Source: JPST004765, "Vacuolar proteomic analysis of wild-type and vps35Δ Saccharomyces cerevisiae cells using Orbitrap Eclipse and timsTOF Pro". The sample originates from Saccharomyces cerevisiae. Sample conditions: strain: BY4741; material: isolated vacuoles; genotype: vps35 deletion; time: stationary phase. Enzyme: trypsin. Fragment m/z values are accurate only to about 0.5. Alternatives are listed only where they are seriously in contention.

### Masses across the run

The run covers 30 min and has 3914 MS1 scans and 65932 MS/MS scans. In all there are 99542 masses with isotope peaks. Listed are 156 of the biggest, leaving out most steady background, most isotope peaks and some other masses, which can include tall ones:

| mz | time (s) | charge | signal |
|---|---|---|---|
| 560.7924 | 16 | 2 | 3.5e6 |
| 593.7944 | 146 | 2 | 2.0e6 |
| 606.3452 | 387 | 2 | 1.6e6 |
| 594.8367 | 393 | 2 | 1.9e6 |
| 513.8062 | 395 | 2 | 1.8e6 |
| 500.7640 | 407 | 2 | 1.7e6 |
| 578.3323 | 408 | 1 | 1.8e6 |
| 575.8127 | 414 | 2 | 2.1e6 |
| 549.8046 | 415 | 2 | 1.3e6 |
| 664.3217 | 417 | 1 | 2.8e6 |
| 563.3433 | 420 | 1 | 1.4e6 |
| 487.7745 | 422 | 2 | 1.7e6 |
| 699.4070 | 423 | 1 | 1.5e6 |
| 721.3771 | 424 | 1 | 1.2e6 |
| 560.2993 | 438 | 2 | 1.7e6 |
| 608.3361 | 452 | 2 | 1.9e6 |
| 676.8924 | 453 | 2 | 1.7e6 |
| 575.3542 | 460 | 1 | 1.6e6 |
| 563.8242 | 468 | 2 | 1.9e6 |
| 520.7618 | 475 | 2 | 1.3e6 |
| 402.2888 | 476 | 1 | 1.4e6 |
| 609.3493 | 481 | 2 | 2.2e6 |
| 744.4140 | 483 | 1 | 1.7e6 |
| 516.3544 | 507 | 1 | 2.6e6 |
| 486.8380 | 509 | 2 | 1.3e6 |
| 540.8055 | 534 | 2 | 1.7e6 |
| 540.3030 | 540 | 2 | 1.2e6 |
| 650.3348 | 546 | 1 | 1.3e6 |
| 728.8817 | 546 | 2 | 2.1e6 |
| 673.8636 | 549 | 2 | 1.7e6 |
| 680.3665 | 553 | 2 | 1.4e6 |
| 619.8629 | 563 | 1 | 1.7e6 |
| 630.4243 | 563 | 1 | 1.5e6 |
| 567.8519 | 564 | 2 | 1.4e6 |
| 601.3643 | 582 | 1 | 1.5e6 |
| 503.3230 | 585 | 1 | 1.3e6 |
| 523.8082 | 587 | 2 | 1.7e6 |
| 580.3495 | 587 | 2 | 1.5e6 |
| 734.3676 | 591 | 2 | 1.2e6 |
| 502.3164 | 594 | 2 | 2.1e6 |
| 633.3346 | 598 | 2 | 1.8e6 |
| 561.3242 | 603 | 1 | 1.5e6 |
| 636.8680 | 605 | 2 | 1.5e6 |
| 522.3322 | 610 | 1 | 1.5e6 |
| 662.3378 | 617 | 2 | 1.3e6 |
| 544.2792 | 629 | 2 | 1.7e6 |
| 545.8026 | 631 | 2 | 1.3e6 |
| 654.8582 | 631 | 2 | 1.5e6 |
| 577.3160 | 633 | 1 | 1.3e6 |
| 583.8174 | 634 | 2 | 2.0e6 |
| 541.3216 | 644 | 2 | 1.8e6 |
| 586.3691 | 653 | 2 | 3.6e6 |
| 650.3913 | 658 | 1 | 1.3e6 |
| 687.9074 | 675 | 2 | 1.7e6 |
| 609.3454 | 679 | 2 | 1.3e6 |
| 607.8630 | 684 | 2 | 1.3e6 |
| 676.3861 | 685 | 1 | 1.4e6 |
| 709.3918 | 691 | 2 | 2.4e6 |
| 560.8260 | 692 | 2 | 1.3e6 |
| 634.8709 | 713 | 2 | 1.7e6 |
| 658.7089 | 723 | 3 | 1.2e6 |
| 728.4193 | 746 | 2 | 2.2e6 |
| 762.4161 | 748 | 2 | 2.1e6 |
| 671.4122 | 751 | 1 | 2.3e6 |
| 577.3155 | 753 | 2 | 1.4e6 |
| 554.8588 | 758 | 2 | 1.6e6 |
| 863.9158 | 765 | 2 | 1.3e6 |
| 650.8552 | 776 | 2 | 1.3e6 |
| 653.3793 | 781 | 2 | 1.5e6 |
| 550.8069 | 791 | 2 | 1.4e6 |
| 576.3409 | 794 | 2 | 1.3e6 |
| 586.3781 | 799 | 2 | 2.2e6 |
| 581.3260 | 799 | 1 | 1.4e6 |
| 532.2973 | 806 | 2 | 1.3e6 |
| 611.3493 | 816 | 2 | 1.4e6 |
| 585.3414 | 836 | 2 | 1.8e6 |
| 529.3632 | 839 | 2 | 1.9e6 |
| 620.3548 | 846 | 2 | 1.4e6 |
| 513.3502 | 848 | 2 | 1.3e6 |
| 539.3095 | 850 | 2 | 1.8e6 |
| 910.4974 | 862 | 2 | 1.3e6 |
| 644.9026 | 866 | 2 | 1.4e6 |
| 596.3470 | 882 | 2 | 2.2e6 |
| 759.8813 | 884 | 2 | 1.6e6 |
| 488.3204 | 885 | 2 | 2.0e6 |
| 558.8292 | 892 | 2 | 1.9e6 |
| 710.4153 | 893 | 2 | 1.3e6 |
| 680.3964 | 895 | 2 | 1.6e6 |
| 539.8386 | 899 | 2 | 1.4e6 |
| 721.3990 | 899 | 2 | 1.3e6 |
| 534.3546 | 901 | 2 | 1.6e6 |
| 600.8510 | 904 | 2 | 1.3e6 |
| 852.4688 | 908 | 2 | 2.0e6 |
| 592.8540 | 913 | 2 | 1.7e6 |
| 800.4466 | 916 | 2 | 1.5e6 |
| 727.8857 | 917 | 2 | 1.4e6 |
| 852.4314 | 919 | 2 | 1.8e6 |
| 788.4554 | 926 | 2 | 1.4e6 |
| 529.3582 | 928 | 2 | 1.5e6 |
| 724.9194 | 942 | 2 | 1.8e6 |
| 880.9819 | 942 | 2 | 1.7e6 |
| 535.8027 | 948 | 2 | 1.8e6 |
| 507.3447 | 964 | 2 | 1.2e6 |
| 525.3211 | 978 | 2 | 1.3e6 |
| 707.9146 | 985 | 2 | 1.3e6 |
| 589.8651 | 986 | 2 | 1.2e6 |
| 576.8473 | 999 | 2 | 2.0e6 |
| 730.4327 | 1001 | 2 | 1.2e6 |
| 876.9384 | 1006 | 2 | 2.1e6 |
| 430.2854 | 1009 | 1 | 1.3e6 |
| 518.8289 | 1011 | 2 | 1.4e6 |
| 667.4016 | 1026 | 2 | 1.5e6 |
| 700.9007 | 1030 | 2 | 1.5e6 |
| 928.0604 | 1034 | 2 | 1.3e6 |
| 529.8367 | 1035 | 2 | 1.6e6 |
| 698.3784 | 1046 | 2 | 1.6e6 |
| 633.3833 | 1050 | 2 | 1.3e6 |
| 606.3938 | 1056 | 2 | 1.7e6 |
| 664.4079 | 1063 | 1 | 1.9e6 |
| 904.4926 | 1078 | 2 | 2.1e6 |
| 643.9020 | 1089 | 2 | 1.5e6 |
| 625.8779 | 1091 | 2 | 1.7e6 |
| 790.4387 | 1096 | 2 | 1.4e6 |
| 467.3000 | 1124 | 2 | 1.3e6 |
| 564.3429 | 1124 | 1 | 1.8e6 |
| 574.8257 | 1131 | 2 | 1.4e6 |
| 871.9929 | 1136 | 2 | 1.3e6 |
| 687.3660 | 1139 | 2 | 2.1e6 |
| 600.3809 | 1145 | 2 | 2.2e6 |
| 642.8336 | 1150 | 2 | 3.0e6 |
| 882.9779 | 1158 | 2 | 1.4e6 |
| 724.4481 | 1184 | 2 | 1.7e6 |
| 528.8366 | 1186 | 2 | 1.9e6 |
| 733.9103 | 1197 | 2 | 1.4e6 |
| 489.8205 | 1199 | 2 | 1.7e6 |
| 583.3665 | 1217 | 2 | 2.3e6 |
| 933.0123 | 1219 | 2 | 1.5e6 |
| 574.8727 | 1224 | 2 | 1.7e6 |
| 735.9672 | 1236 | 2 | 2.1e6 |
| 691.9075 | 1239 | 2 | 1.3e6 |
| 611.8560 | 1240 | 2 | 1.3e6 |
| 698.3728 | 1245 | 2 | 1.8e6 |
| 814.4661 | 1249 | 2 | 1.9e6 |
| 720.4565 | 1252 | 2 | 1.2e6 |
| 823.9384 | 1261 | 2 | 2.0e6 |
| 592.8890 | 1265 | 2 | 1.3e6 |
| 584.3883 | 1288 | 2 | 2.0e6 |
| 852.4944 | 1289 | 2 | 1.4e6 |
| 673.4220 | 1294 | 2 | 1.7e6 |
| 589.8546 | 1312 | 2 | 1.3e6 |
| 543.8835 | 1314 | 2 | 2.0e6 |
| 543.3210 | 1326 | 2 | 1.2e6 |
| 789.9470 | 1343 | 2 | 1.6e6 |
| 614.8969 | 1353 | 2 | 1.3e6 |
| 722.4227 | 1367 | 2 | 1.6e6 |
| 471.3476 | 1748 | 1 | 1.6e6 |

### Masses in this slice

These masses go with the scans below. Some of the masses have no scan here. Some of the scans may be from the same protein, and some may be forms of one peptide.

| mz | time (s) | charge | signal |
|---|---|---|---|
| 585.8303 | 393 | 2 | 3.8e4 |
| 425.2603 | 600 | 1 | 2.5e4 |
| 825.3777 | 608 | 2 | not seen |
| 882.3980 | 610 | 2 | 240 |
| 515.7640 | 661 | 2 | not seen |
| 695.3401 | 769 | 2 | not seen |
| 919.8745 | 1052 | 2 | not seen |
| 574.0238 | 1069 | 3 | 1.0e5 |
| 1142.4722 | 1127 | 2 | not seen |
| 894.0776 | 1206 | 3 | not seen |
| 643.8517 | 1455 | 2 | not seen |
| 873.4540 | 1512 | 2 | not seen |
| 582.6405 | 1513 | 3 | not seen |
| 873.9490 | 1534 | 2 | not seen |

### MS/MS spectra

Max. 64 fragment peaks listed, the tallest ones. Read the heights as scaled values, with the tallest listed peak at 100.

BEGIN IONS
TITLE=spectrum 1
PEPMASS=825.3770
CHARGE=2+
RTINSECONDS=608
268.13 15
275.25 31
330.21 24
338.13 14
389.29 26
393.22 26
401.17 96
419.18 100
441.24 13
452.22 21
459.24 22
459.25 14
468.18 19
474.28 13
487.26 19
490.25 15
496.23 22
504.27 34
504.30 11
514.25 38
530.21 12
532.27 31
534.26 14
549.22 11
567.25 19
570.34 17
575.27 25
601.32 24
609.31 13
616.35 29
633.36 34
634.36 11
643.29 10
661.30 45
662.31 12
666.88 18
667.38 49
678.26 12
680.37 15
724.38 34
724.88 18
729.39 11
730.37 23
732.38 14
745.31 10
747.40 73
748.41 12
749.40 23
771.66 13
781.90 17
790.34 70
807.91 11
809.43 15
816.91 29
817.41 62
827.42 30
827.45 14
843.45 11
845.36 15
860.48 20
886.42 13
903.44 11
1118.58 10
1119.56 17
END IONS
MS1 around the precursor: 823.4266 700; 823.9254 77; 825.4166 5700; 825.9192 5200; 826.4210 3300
Fragment annotation: 275.25 -> y2 | 389.29 -> y3 | 401.17 -> b4-H2O | 419.18 -> b4 | 487.26 -> y4-NH3 | 504.27 -> y4 | 514.25 -> b5-H2O | 532.27 -> b5 | 616.35 -> y5-NH3 or y10++ | 633.36 -> y5 | 634.36 -> y5 iso1 | 643.29 -> b6-H2O | 661.30 -> b6 | 662.31 -> b6 iso1 | 666.88 -> y11++ | 724.38 -> y12++ | 729.39 -> y6-H2O | 730.37 -> y6-NH3 | 747.40 -> y6 | 748.41 -> y6 iso1 | 781.90 -> y13++ | 790.34 -> b7 | 843.45 -> y7-NH3 | 860.48 -> y7 | 903.44 -> b8 | 1118.58 -> y9
Candidates:
* SDDTLEEINEDNKK, almost certain
From: Calcium-transporting ATPase 2 (PMC1, P38929)

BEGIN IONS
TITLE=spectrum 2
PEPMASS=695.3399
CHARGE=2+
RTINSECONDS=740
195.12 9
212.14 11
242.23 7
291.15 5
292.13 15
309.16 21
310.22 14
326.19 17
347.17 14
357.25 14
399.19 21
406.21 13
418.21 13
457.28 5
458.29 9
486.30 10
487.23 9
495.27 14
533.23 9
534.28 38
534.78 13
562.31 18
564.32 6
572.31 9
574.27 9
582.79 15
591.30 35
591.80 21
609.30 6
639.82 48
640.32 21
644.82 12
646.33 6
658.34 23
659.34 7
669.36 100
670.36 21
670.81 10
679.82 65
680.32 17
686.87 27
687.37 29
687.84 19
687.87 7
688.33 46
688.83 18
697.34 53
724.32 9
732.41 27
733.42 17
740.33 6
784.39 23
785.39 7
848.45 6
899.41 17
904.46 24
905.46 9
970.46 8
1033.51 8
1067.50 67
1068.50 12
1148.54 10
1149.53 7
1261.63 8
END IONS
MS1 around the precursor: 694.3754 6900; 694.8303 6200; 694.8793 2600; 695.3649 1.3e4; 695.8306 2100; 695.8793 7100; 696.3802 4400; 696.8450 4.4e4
Fragment annotation: 242.23 -> b2 | 357.25 -> b3 | 457.28 -> y3-H2O | 486.30 -> b4 | 562.31 -> y4 | 640.32 -> b6-H2O | 658.34 -> b6 | 659.34 -> b6 iso1 | 697.34 -> b7-H2O | 732.41 -> y6 | 904.46 -> y8 | 905.46 -> y8 iso1 | 1033.51 -> y9 | 1148.54 -> y10 | 1149.53 -> y10 iso1 | 1261.63 -> y11
Candidates:
* KLDEGDGISNWR, almost certain
From: Calcium-transporting ATPase 2 (PMC1, P38929)

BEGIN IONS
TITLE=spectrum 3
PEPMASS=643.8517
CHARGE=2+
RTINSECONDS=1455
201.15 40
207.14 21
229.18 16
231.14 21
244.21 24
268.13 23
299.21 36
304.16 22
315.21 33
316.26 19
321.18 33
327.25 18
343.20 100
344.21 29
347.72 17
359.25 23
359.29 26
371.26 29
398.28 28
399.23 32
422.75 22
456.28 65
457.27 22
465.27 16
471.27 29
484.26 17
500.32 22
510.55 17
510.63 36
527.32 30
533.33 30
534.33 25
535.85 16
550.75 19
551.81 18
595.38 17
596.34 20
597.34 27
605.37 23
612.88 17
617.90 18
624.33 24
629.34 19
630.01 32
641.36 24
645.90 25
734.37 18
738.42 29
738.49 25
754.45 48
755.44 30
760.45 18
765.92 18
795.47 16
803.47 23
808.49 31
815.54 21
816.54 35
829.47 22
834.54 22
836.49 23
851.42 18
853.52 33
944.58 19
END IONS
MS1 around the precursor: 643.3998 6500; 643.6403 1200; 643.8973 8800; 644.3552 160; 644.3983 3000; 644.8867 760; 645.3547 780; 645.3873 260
Fragment annotation: 207.14 -> y2 | 304.16 -> y3-NH3 | 315.21 -> a3 | 321.18 -> y3 | 343.20 -> b3 | 456.28 -> b4 | 457.27 -> b4 iso1 | 527.32 -> b5 | 533.33 -> y5 | 624.33 -> b6-NH3 | 629.34 -> y6-NH3 | 641.36 -> b6 | 754.45 -> b7 | 755.44 -> b7 iso1 | 760.45 -> y7 | 836.49 -> b8-NH3 | 853.52 -> b8 | 944.58 -> y9
Candidates:
* NDLLANIVLNST, almost certain
From: Calcium-transporting ATPase 2 (PMC1, P38929)

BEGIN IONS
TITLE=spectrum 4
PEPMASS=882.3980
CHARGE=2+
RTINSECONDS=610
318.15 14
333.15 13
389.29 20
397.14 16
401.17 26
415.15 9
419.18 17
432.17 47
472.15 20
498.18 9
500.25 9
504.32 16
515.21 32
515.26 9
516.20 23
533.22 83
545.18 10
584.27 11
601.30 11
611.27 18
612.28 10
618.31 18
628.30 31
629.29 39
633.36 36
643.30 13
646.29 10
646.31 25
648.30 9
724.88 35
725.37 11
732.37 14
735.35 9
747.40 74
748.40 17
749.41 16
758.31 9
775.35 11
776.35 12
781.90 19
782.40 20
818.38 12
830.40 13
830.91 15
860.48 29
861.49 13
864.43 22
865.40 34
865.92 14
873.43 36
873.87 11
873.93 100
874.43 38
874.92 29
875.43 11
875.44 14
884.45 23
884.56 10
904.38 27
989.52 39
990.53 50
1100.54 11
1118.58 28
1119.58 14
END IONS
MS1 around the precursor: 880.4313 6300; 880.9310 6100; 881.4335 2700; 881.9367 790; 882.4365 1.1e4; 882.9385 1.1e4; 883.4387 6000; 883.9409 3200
Relative to scan 1, this peptide measures about 114.04 Da heavier. The peaks in common include scan 1's y3, y4, y5, y6, y7, y9 and y13++. Moved by the same mass: scan 1's b4 to 533.22 (b5 here), b5 to 646.31 (b6 here), b6 to 775.35 (b7 here), b7 to 904.38 (b8 here).
Fragment annotation: 389.29 -> y3 | 415.15 -> b4-NH3 | 432.17 -> b4 | 504.32 -> y4 | 515.21 -> b5-H2O | 533.22 -> b5 | 618.31 -> a6 | 628.30 -> b6-H2O | 629.29 -> b6-NH3 | 633.36 -> y5 | 646.31 -> b6 | 747.40 -> y6 | 748.40 -> y6 iso1 | 758.31 -> b7-NH3 | 775.35 -> b7 | 781.90 -> y13++ | 860.48 -> y7 | 861.49 -> y7 iso1 | 873.43 -> precursor-H2O++ | 904.38 -> b8 | 989.52 -> y8 | 1100.54 -> y9-H2O | 1118.58 -> y9 | 1119.58 -> y9 iso1
Candidates:
* NSDDTLEEINEDNKK, almost certain
From: Calcium-transporting ATPase 2 (PMC1, P38929)

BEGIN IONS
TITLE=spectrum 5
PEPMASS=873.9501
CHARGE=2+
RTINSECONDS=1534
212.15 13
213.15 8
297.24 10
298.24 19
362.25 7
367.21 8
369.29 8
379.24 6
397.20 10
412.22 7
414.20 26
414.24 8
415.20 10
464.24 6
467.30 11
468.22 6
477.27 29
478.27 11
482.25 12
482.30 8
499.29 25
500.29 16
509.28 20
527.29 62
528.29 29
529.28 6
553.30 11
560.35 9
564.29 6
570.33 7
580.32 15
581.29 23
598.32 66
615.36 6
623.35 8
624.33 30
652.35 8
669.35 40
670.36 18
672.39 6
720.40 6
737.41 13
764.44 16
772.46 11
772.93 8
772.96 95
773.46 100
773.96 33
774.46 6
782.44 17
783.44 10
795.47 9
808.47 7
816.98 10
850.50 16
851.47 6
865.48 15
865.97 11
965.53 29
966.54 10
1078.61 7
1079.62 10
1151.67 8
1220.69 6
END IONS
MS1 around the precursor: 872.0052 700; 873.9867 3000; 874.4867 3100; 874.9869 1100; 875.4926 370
Fragment annotation: 362.25 -> y3 | 397.20 -> b4-NH3 | 414.20 -> b4 | 477.27 -> y4 | 478.27 -> y4 iso1 | 499.29 -> a5 | 509.28 -> b5-H2O | 527.29 -> b5 | 528.29 -> b5 iso1 | 570.33 -> a6 | 580.32 -> b6-H2O | 581.29 -> b6-NH3 | 598.32 -> b6 | 624.33 -> y5 | 652.35 -> b7-NH3 | 669.35 -> b7 | 670.36 -> b7 iso1 | 720.40 -> y6-NH3 | 737.41 -> y6 | 764.44 -> b8-H2O | 772.96 -> y14++ | 782.44 -> b8 | 783.44 -> b8 iso1 | 850.50 -> y7 | 851.47 -> y7 iso1 | 965.53 -> y8 | 966.54 -> y8 iso1 | 1078.61 -> y9 | 1220.69 -> y11
Candidates:
* DSPNIAALDLLFN[+0.9840]SQK, highly likely
From: Calcium-transporting ATPase 2 (PMC1, P38929)

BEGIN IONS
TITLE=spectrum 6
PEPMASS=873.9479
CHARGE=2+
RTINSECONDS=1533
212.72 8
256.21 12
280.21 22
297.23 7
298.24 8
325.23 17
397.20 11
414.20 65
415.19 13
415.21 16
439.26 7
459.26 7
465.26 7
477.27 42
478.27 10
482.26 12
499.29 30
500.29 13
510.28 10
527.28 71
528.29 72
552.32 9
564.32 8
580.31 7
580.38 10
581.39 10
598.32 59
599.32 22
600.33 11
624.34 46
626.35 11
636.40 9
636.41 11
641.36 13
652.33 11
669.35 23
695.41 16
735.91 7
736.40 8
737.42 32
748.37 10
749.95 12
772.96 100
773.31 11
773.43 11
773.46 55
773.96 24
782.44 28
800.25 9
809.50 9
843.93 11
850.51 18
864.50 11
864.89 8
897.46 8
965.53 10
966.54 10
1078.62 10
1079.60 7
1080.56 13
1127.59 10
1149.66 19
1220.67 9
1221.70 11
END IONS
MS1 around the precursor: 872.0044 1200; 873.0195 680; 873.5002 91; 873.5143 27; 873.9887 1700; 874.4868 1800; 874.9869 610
Fragment annotation: 397.20 -> b4-NH3 | 414.20 -> b4 | 415.19 -> b4 iso1 | 459.26 -> y4-H2O | 477.27 -> y4 | 478.27 -> y4 iso1 | 499.29 -> a5 | 510.28 -> b5-NH3 | 527.28 -> b5 | 580.38 -> b6-H2O | 598.32 -> b6 | 599.32 -> b6 iso1 | 624.34 -> y5 | 641.36 -> a7 | 652.33 -> b7-NH3 | 669.35 -> b7 | 737.42 -> y6 | 772.96 -> y14++ | 782.44 -> b8 | 850.51 -> y7 | 864.89 -> precursor-H2O++ | 897.46 -> b9 | 965.53 -> y8 | 1078.62 -> y9 | 1079.60 -> y9 iso1 | 1149.66 -> y10 | 1220.67 -> y11
Candidates:
* DSPNIAALDLLFN[+0.9840]SQK, about even
* DSPNIAALDLLFNSQ[+0.9840]K, about even
From: Calcium-transporting ATPase 2 (PMC1, P38929)

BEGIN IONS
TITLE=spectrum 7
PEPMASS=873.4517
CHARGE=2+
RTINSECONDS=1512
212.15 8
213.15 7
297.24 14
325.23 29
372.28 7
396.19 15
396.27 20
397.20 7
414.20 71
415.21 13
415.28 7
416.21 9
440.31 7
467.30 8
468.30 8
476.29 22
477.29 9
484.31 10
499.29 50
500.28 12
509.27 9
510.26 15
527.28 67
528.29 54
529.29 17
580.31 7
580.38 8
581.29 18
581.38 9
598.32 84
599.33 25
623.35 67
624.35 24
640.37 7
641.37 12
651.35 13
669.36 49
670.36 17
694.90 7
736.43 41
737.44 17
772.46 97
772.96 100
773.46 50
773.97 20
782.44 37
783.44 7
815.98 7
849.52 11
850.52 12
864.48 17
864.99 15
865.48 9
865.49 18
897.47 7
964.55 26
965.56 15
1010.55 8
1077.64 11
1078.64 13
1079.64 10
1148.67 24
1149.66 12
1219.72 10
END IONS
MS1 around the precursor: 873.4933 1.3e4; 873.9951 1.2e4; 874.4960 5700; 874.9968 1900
Compared with scan 5, this peptide measures about 1.00 Da lighter. The peaks in common include that scan's b4, b5, b6, b7, b8 and y14++.
Fragment annotation: 396.27 -> b4-H2O | 414.20 -> b4 | 415.21 -> b4 iso1 | 476.29 -> y4 | 477.29 -> y4 iso1 | 499.29 -> a5 | 509.27 -> b5-H2O | 510.26 -> b5-NH3 | 527.28 -> b5 | 580.38 -> b6-H2O | 581.29 -> b6-NH3 | 598.32 -> b6 | 599.33 -> b6 iso1 | 623.35 -> y5 | 624.35 -> y5 iso1 | 641.37 -> a7 | 651.35 -> b7-H2O | 669.36 -> b7 | 670.36 -> b7 iso1 | 736.43 -> y6 | 737.44 -> y6 iso1 | 772.46 -> y14++ | 782.44 -> b8 | 783.44 -> b8 iso1 | 815.98 -> y15++ | 849.52 -> y7 | 864.48 -> precursor-H2O++ | 897.47 -> b9 | 964.55 -> y8 | 965.56 -> y8 iso1 | 1010.55 -> b10 | 1077.64 -> y9 | 1148.67 -> y10 | 1149.66 -> y10 iso1 | 1219.72 -> y11
Candidates:
* DSPNIAALDLLFNSQK, almost certain
From: Calcium-transporting ATPase 2 (PMC1, P38929)

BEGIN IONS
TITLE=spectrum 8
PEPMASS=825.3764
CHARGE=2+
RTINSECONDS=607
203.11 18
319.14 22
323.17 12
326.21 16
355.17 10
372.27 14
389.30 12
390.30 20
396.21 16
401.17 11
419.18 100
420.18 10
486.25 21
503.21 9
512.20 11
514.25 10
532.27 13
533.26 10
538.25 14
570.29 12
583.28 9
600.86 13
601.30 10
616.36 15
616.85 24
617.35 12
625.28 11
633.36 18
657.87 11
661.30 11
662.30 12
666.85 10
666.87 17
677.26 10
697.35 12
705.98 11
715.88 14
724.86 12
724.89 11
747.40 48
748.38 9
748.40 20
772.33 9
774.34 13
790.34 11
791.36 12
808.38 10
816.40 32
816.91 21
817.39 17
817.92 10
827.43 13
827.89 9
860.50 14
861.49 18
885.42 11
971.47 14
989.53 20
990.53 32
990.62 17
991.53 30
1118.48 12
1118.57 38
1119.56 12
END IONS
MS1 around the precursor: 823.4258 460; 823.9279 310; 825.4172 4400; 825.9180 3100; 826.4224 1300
The same precursor as scan 1 and at about the same time. Recurring here: scan 1's b6, b7, y3, y5, y6, y7, y9 and y11++.
Fragment annotation: 203.11 -> b2 | 372.27 -> y3-NH3 | 389.30 -> y3 | 401.17 -> b4-H2O | 419.18 -> b4 | 420.18 -> b4 iso1 | 486.25 -> y4-H2O or y8-H2O++ | 514.25 -> b5-H2O | 532.27 -> b5 | 616.36 -> y5-NH3 or y10++ | 633.36 -> y5 | 661.30 -> b6 | 666.87 -> y11++ | 747.40 -> y6 | 748.38 -> y6 iso1 | 772.33 -> b7-H2O | 790.34 -> b7 | 816.40 -> precursor-H2O++ | 860.50 -> y7 | 885.42 -> b8-H2O | 971.47 -> y8-H2O | 989.53 -> y8 | 1118.57 -> y9 | 1119.56 -> y9 iso1
Candidates:
* SDDTLEEINEDNKK, almost certain
From: Calcium-transporting ATPase 2 (PMC1, P38929)

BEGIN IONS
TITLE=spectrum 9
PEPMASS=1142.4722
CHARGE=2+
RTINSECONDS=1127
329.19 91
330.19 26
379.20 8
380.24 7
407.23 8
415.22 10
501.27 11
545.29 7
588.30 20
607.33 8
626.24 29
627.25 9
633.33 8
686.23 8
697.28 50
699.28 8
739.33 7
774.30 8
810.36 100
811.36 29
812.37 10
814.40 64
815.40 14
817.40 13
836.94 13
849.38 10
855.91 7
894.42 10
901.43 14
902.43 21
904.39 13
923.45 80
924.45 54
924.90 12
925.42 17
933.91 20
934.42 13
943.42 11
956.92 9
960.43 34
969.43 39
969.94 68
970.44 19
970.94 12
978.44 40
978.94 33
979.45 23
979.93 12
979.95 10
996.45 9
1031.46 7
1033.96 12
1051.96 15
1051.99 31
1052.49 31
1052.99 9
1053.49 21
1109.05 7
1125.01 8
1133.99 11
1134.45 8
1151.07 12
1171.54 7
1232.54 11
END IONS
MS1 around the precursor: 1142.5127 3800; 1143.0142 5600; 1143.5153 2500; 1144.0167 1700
Fragment annotation: 329.19 -> y2 | 501.27 -> y4 | 588.30 -> y5 | 626.24 -> b5 | 627.25 -> b5 iso1 | 697.28 -> b6 | 699.28 -> y6-H2O | 810.36 -> b7 | 811.36 -> b7 iso1 | 814.40 -> y7 | 815.40 -> y7 iso1 | 901.43 -> y8 | 923.45 -> b8 | 924.45 -> b8 iso1 | 978.44 -> b18++ | 1051.99 -> b19++ | 1052.49 -> b9 | 1232.54 -> y11
Candidates:
* HDDEEALLEESDSPESTAFY, almost certain
From: Calcium-transporting ATPase 2 (PMC1, P38929)

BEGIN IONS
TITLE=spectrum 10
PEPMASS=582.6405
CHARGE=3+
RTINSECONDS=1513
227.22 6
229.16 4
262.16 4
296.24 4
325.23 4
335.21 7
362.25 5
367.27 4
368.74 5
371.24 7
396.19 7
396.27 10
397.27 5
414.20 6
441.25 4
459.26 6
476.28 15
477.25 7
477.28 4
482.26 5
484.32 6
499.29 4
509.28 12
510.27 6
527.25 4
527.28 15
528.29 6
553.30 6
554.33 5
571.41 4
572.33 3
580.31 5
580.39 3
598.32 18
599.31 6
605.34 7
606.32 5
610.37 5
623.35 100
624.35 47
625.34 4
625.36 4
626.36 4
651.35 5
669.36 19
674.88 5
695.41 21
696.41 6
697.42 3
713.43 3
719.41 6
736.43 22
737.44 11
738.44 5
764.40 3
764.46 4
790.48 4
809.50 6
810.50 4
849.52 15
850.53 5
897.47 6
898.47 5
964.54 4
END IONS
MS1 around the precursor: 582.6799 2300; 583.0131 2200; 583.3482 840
Same neutral mass as scan 7, in a different charge state and at about the same time. The peaks in common include scan 7's b6, b7, b9, y4, y5, y6, y7 and y8.
Fragment annotation: 362.25 -> y3 | 396.27 -> b4-H2O | 414.20 -> b4 | 459.26 -> y4-NH3 | 476.28 -> y4 | 509.28 -> b5-H2O | 527.28 -> b5 | 528.29 -> b5 iso1 | 580.31 -> b6-H2O | 598.32 -> b6 | 599.31 -> b6 iso1 | 605.34 -> y5-H2O | 610.37 -> y11++ | 623.35 -> y5 | 624.35 -> y5 iso1 | 651.35 -> b7-H2O | 669.36 -> b7 | 719.41 -> y6-NH3 | 736.43 -> y6 | 737.44 -> y6 iso1 | 849.52 -> y7 | 850.53 -> y7 iso1 | 897.47 -> b9 | 898.47 -> b9 iso1 | 964.54 -> y8
Candidates:
* DSPNIAALDLLFNSQK, almost certain
From: Calcium-transporting ATPase 2 (PMC1, P38929)

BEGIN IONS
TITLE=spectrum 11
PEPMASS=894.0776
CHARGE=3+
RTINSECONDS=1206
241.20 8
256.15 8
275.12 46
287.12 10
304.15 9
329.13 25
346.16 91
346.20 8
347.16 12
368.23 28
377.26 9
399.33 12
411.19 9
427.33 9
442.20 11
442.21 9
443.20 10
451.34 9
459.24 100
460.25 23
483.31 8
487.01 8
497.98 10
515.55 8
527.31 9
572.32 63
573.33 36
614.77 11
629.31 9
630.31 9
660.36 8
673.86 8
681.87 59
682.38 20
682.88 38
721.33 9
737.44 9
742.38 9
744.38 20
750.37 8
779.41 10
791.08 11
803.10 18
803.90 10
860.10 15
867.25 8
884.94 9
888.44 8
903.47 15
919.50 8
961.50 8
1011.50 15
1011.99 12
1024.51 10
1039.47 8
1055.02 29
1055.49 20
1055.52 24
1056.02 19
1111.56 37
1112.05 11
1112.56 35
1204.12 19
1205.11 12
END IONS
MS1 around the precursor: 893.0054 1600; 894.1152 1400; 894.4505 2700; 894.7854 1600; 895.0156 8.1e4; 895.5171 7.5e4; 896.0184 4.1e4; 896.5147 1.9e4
Fragment annotation: 275.12 -> b2 | 329.13 -> b3-NH3 | 346.16 -> b3 | 442.20 -> b4-NH3 | 459.24 -> b4 | 460.25 -> b4 iso1 | 572.32 -> b5 | 681.87 -> b13++ | 737.44 -> y6 | 742.38 -> b7-H2O | 779.41 -> y21+++ | 803.10 -> y22+++ or y14++ | 888.44 -> precursor-H2O+++ | 903.47 -> y16++ | 1011.50 -> y18++ | 1055.02 -> y19++ | 1111.56 -> y20++
Candidates:
* NC[+57.0215]AILSTDISSEAYSAMEGTEFRK, highly likely
From: Calcium-transporting ATPase 2 (PMC1, P38929)

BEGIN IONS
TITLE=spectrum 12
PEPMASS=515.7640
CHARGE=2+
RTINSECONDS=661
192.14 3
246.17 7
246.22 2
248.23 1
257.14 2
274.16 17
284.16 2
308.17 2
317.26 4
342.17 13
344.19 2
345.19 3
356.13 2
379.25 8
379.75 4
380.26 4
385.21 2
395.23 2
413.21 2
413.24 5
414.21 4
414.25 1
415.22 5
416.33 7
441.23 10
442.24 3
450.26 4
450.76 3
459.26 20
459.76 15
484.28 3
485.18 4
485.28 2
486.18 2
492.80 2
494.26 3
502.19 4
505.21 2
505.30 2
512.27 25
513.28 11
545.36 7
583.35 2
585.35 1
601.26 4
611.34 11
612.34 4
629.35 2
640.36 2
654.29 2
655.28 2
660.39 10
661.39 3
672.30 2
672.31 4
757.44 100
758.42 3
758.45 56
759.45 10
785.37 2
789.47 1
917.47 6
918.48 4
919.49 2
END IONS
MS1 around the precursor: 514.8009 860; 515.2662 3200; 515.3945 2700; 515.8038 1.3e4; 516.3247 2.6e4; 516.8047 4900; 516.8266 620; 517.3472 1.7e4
Fragment annotation: 274.16 -> b2 | 317.26 -> y3 | 379.25 -> y7++ | 416.33 -> y4 | 459.26 -> y8++ | 486.18 -> b4 | 545.36 -> y5 | 660.39 -> y6 | 661.39 -> y6 iso1 | 757.44 -> y7 | 758.42 -> y7 iso1 | 785.37 -> b7 | 917.47 -> y8 | 918.48 -> y8 iso1
Candidates:
* IC[+57.0215]PDEVAVK, almost certain
From: Calcium-transporting ATPase 2 (PMC1, P38929)

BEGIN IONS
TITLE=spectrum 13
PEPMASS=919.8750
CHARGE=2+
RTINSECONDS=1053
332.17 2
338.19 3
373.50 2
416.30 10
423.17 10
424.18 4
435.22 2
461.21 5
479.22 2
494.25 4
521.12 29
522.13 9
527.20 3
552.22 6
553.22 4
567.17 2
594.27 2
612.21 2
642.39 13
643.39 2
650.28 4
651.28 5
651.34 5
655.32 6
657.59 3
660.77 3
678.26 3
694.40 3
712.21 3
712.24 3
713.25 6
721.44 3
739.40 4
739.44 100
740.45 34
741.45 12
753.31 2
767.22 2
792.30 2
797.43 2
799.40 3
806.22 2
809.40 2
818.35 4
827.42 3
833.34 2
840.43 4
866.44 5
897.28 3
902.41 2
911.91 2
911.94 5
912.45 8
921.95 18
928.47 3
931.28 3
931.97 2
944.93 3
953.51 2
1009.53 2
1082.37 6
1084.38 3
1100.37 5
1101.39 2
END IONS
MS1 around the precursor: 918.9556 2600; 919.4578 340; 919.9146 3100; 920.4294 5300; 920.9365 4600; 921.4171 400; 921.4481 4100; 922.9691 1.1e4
Fragment annotation: 416.30 -> y3 | 423.17 -> b3 | 552.22 -> b4 | 642.39 -> y5 | 643.39 -> y5 iso1 | 712.24 -> b5 | 721.44 -> y6-H2O | 739.44 -> y6 | 740.45 -> y6 iso1 | 1082.37 -> b8-H2O | 1100.37 -> b8 | 1101.39 -> b8 iso1
Candidates:
* DFC[+57.0215]EC[+57.0215]DSWPPEQLR, highly likely
From: Calcium-transporting ATPase 2 (PMC1, P38929)

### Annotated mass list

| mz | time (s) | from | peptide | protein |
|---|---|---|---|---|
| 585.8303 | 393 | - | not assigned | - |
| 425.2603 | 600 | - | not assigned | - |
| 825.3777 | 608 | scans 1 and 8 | SDDTLEEINEDNKK | PMC1 |
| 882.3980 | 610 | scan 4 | NSDDTLEEINEDNKK | PMC1 |
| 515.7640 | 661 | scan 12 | IC[+57.0215]PDEVAVK | PMC1 |
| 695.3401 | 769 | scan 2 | KLDEGDGISNWR | PMC1 |
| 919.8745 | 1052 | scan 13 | DFC[+57.0215]EC[+57.0215]DSWPPEQLR | PMC1 |
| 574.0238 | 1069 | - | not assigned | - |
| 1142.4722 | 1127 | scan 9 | HDDEEALLEESDSPESTAFY | PMC1 |
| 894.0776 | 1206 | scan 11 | NC[+57.0215]AILSTDISSEAYSAMEGTEFRK | PMC1 |
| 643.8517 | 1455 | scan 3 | NDLLANIVLNST | PMC1 |
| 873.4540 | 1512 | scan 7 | DSPNIAALDLLFNSQK | PMC1 |
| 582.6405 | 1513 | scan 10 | DSPNIAALDLLFNSQK | PMC1 |
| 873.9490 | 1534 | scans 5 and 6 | DSPNIAALDLLFN[+0.9840]SQK | PMC1 |

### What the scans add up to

- Scans 1, 2, 3, 4, 5, 6, 7, 8, 9, 10, 11, 12 and 13: 9 peptides of Calcium-transporting ATPase 2 (PMC1, P38929). These scans cover residues 497-508, 658-672, 695-708, 711-726, 775-798, 1037-1048, 1119-1127 and 1154-1173 of its 1173 residues.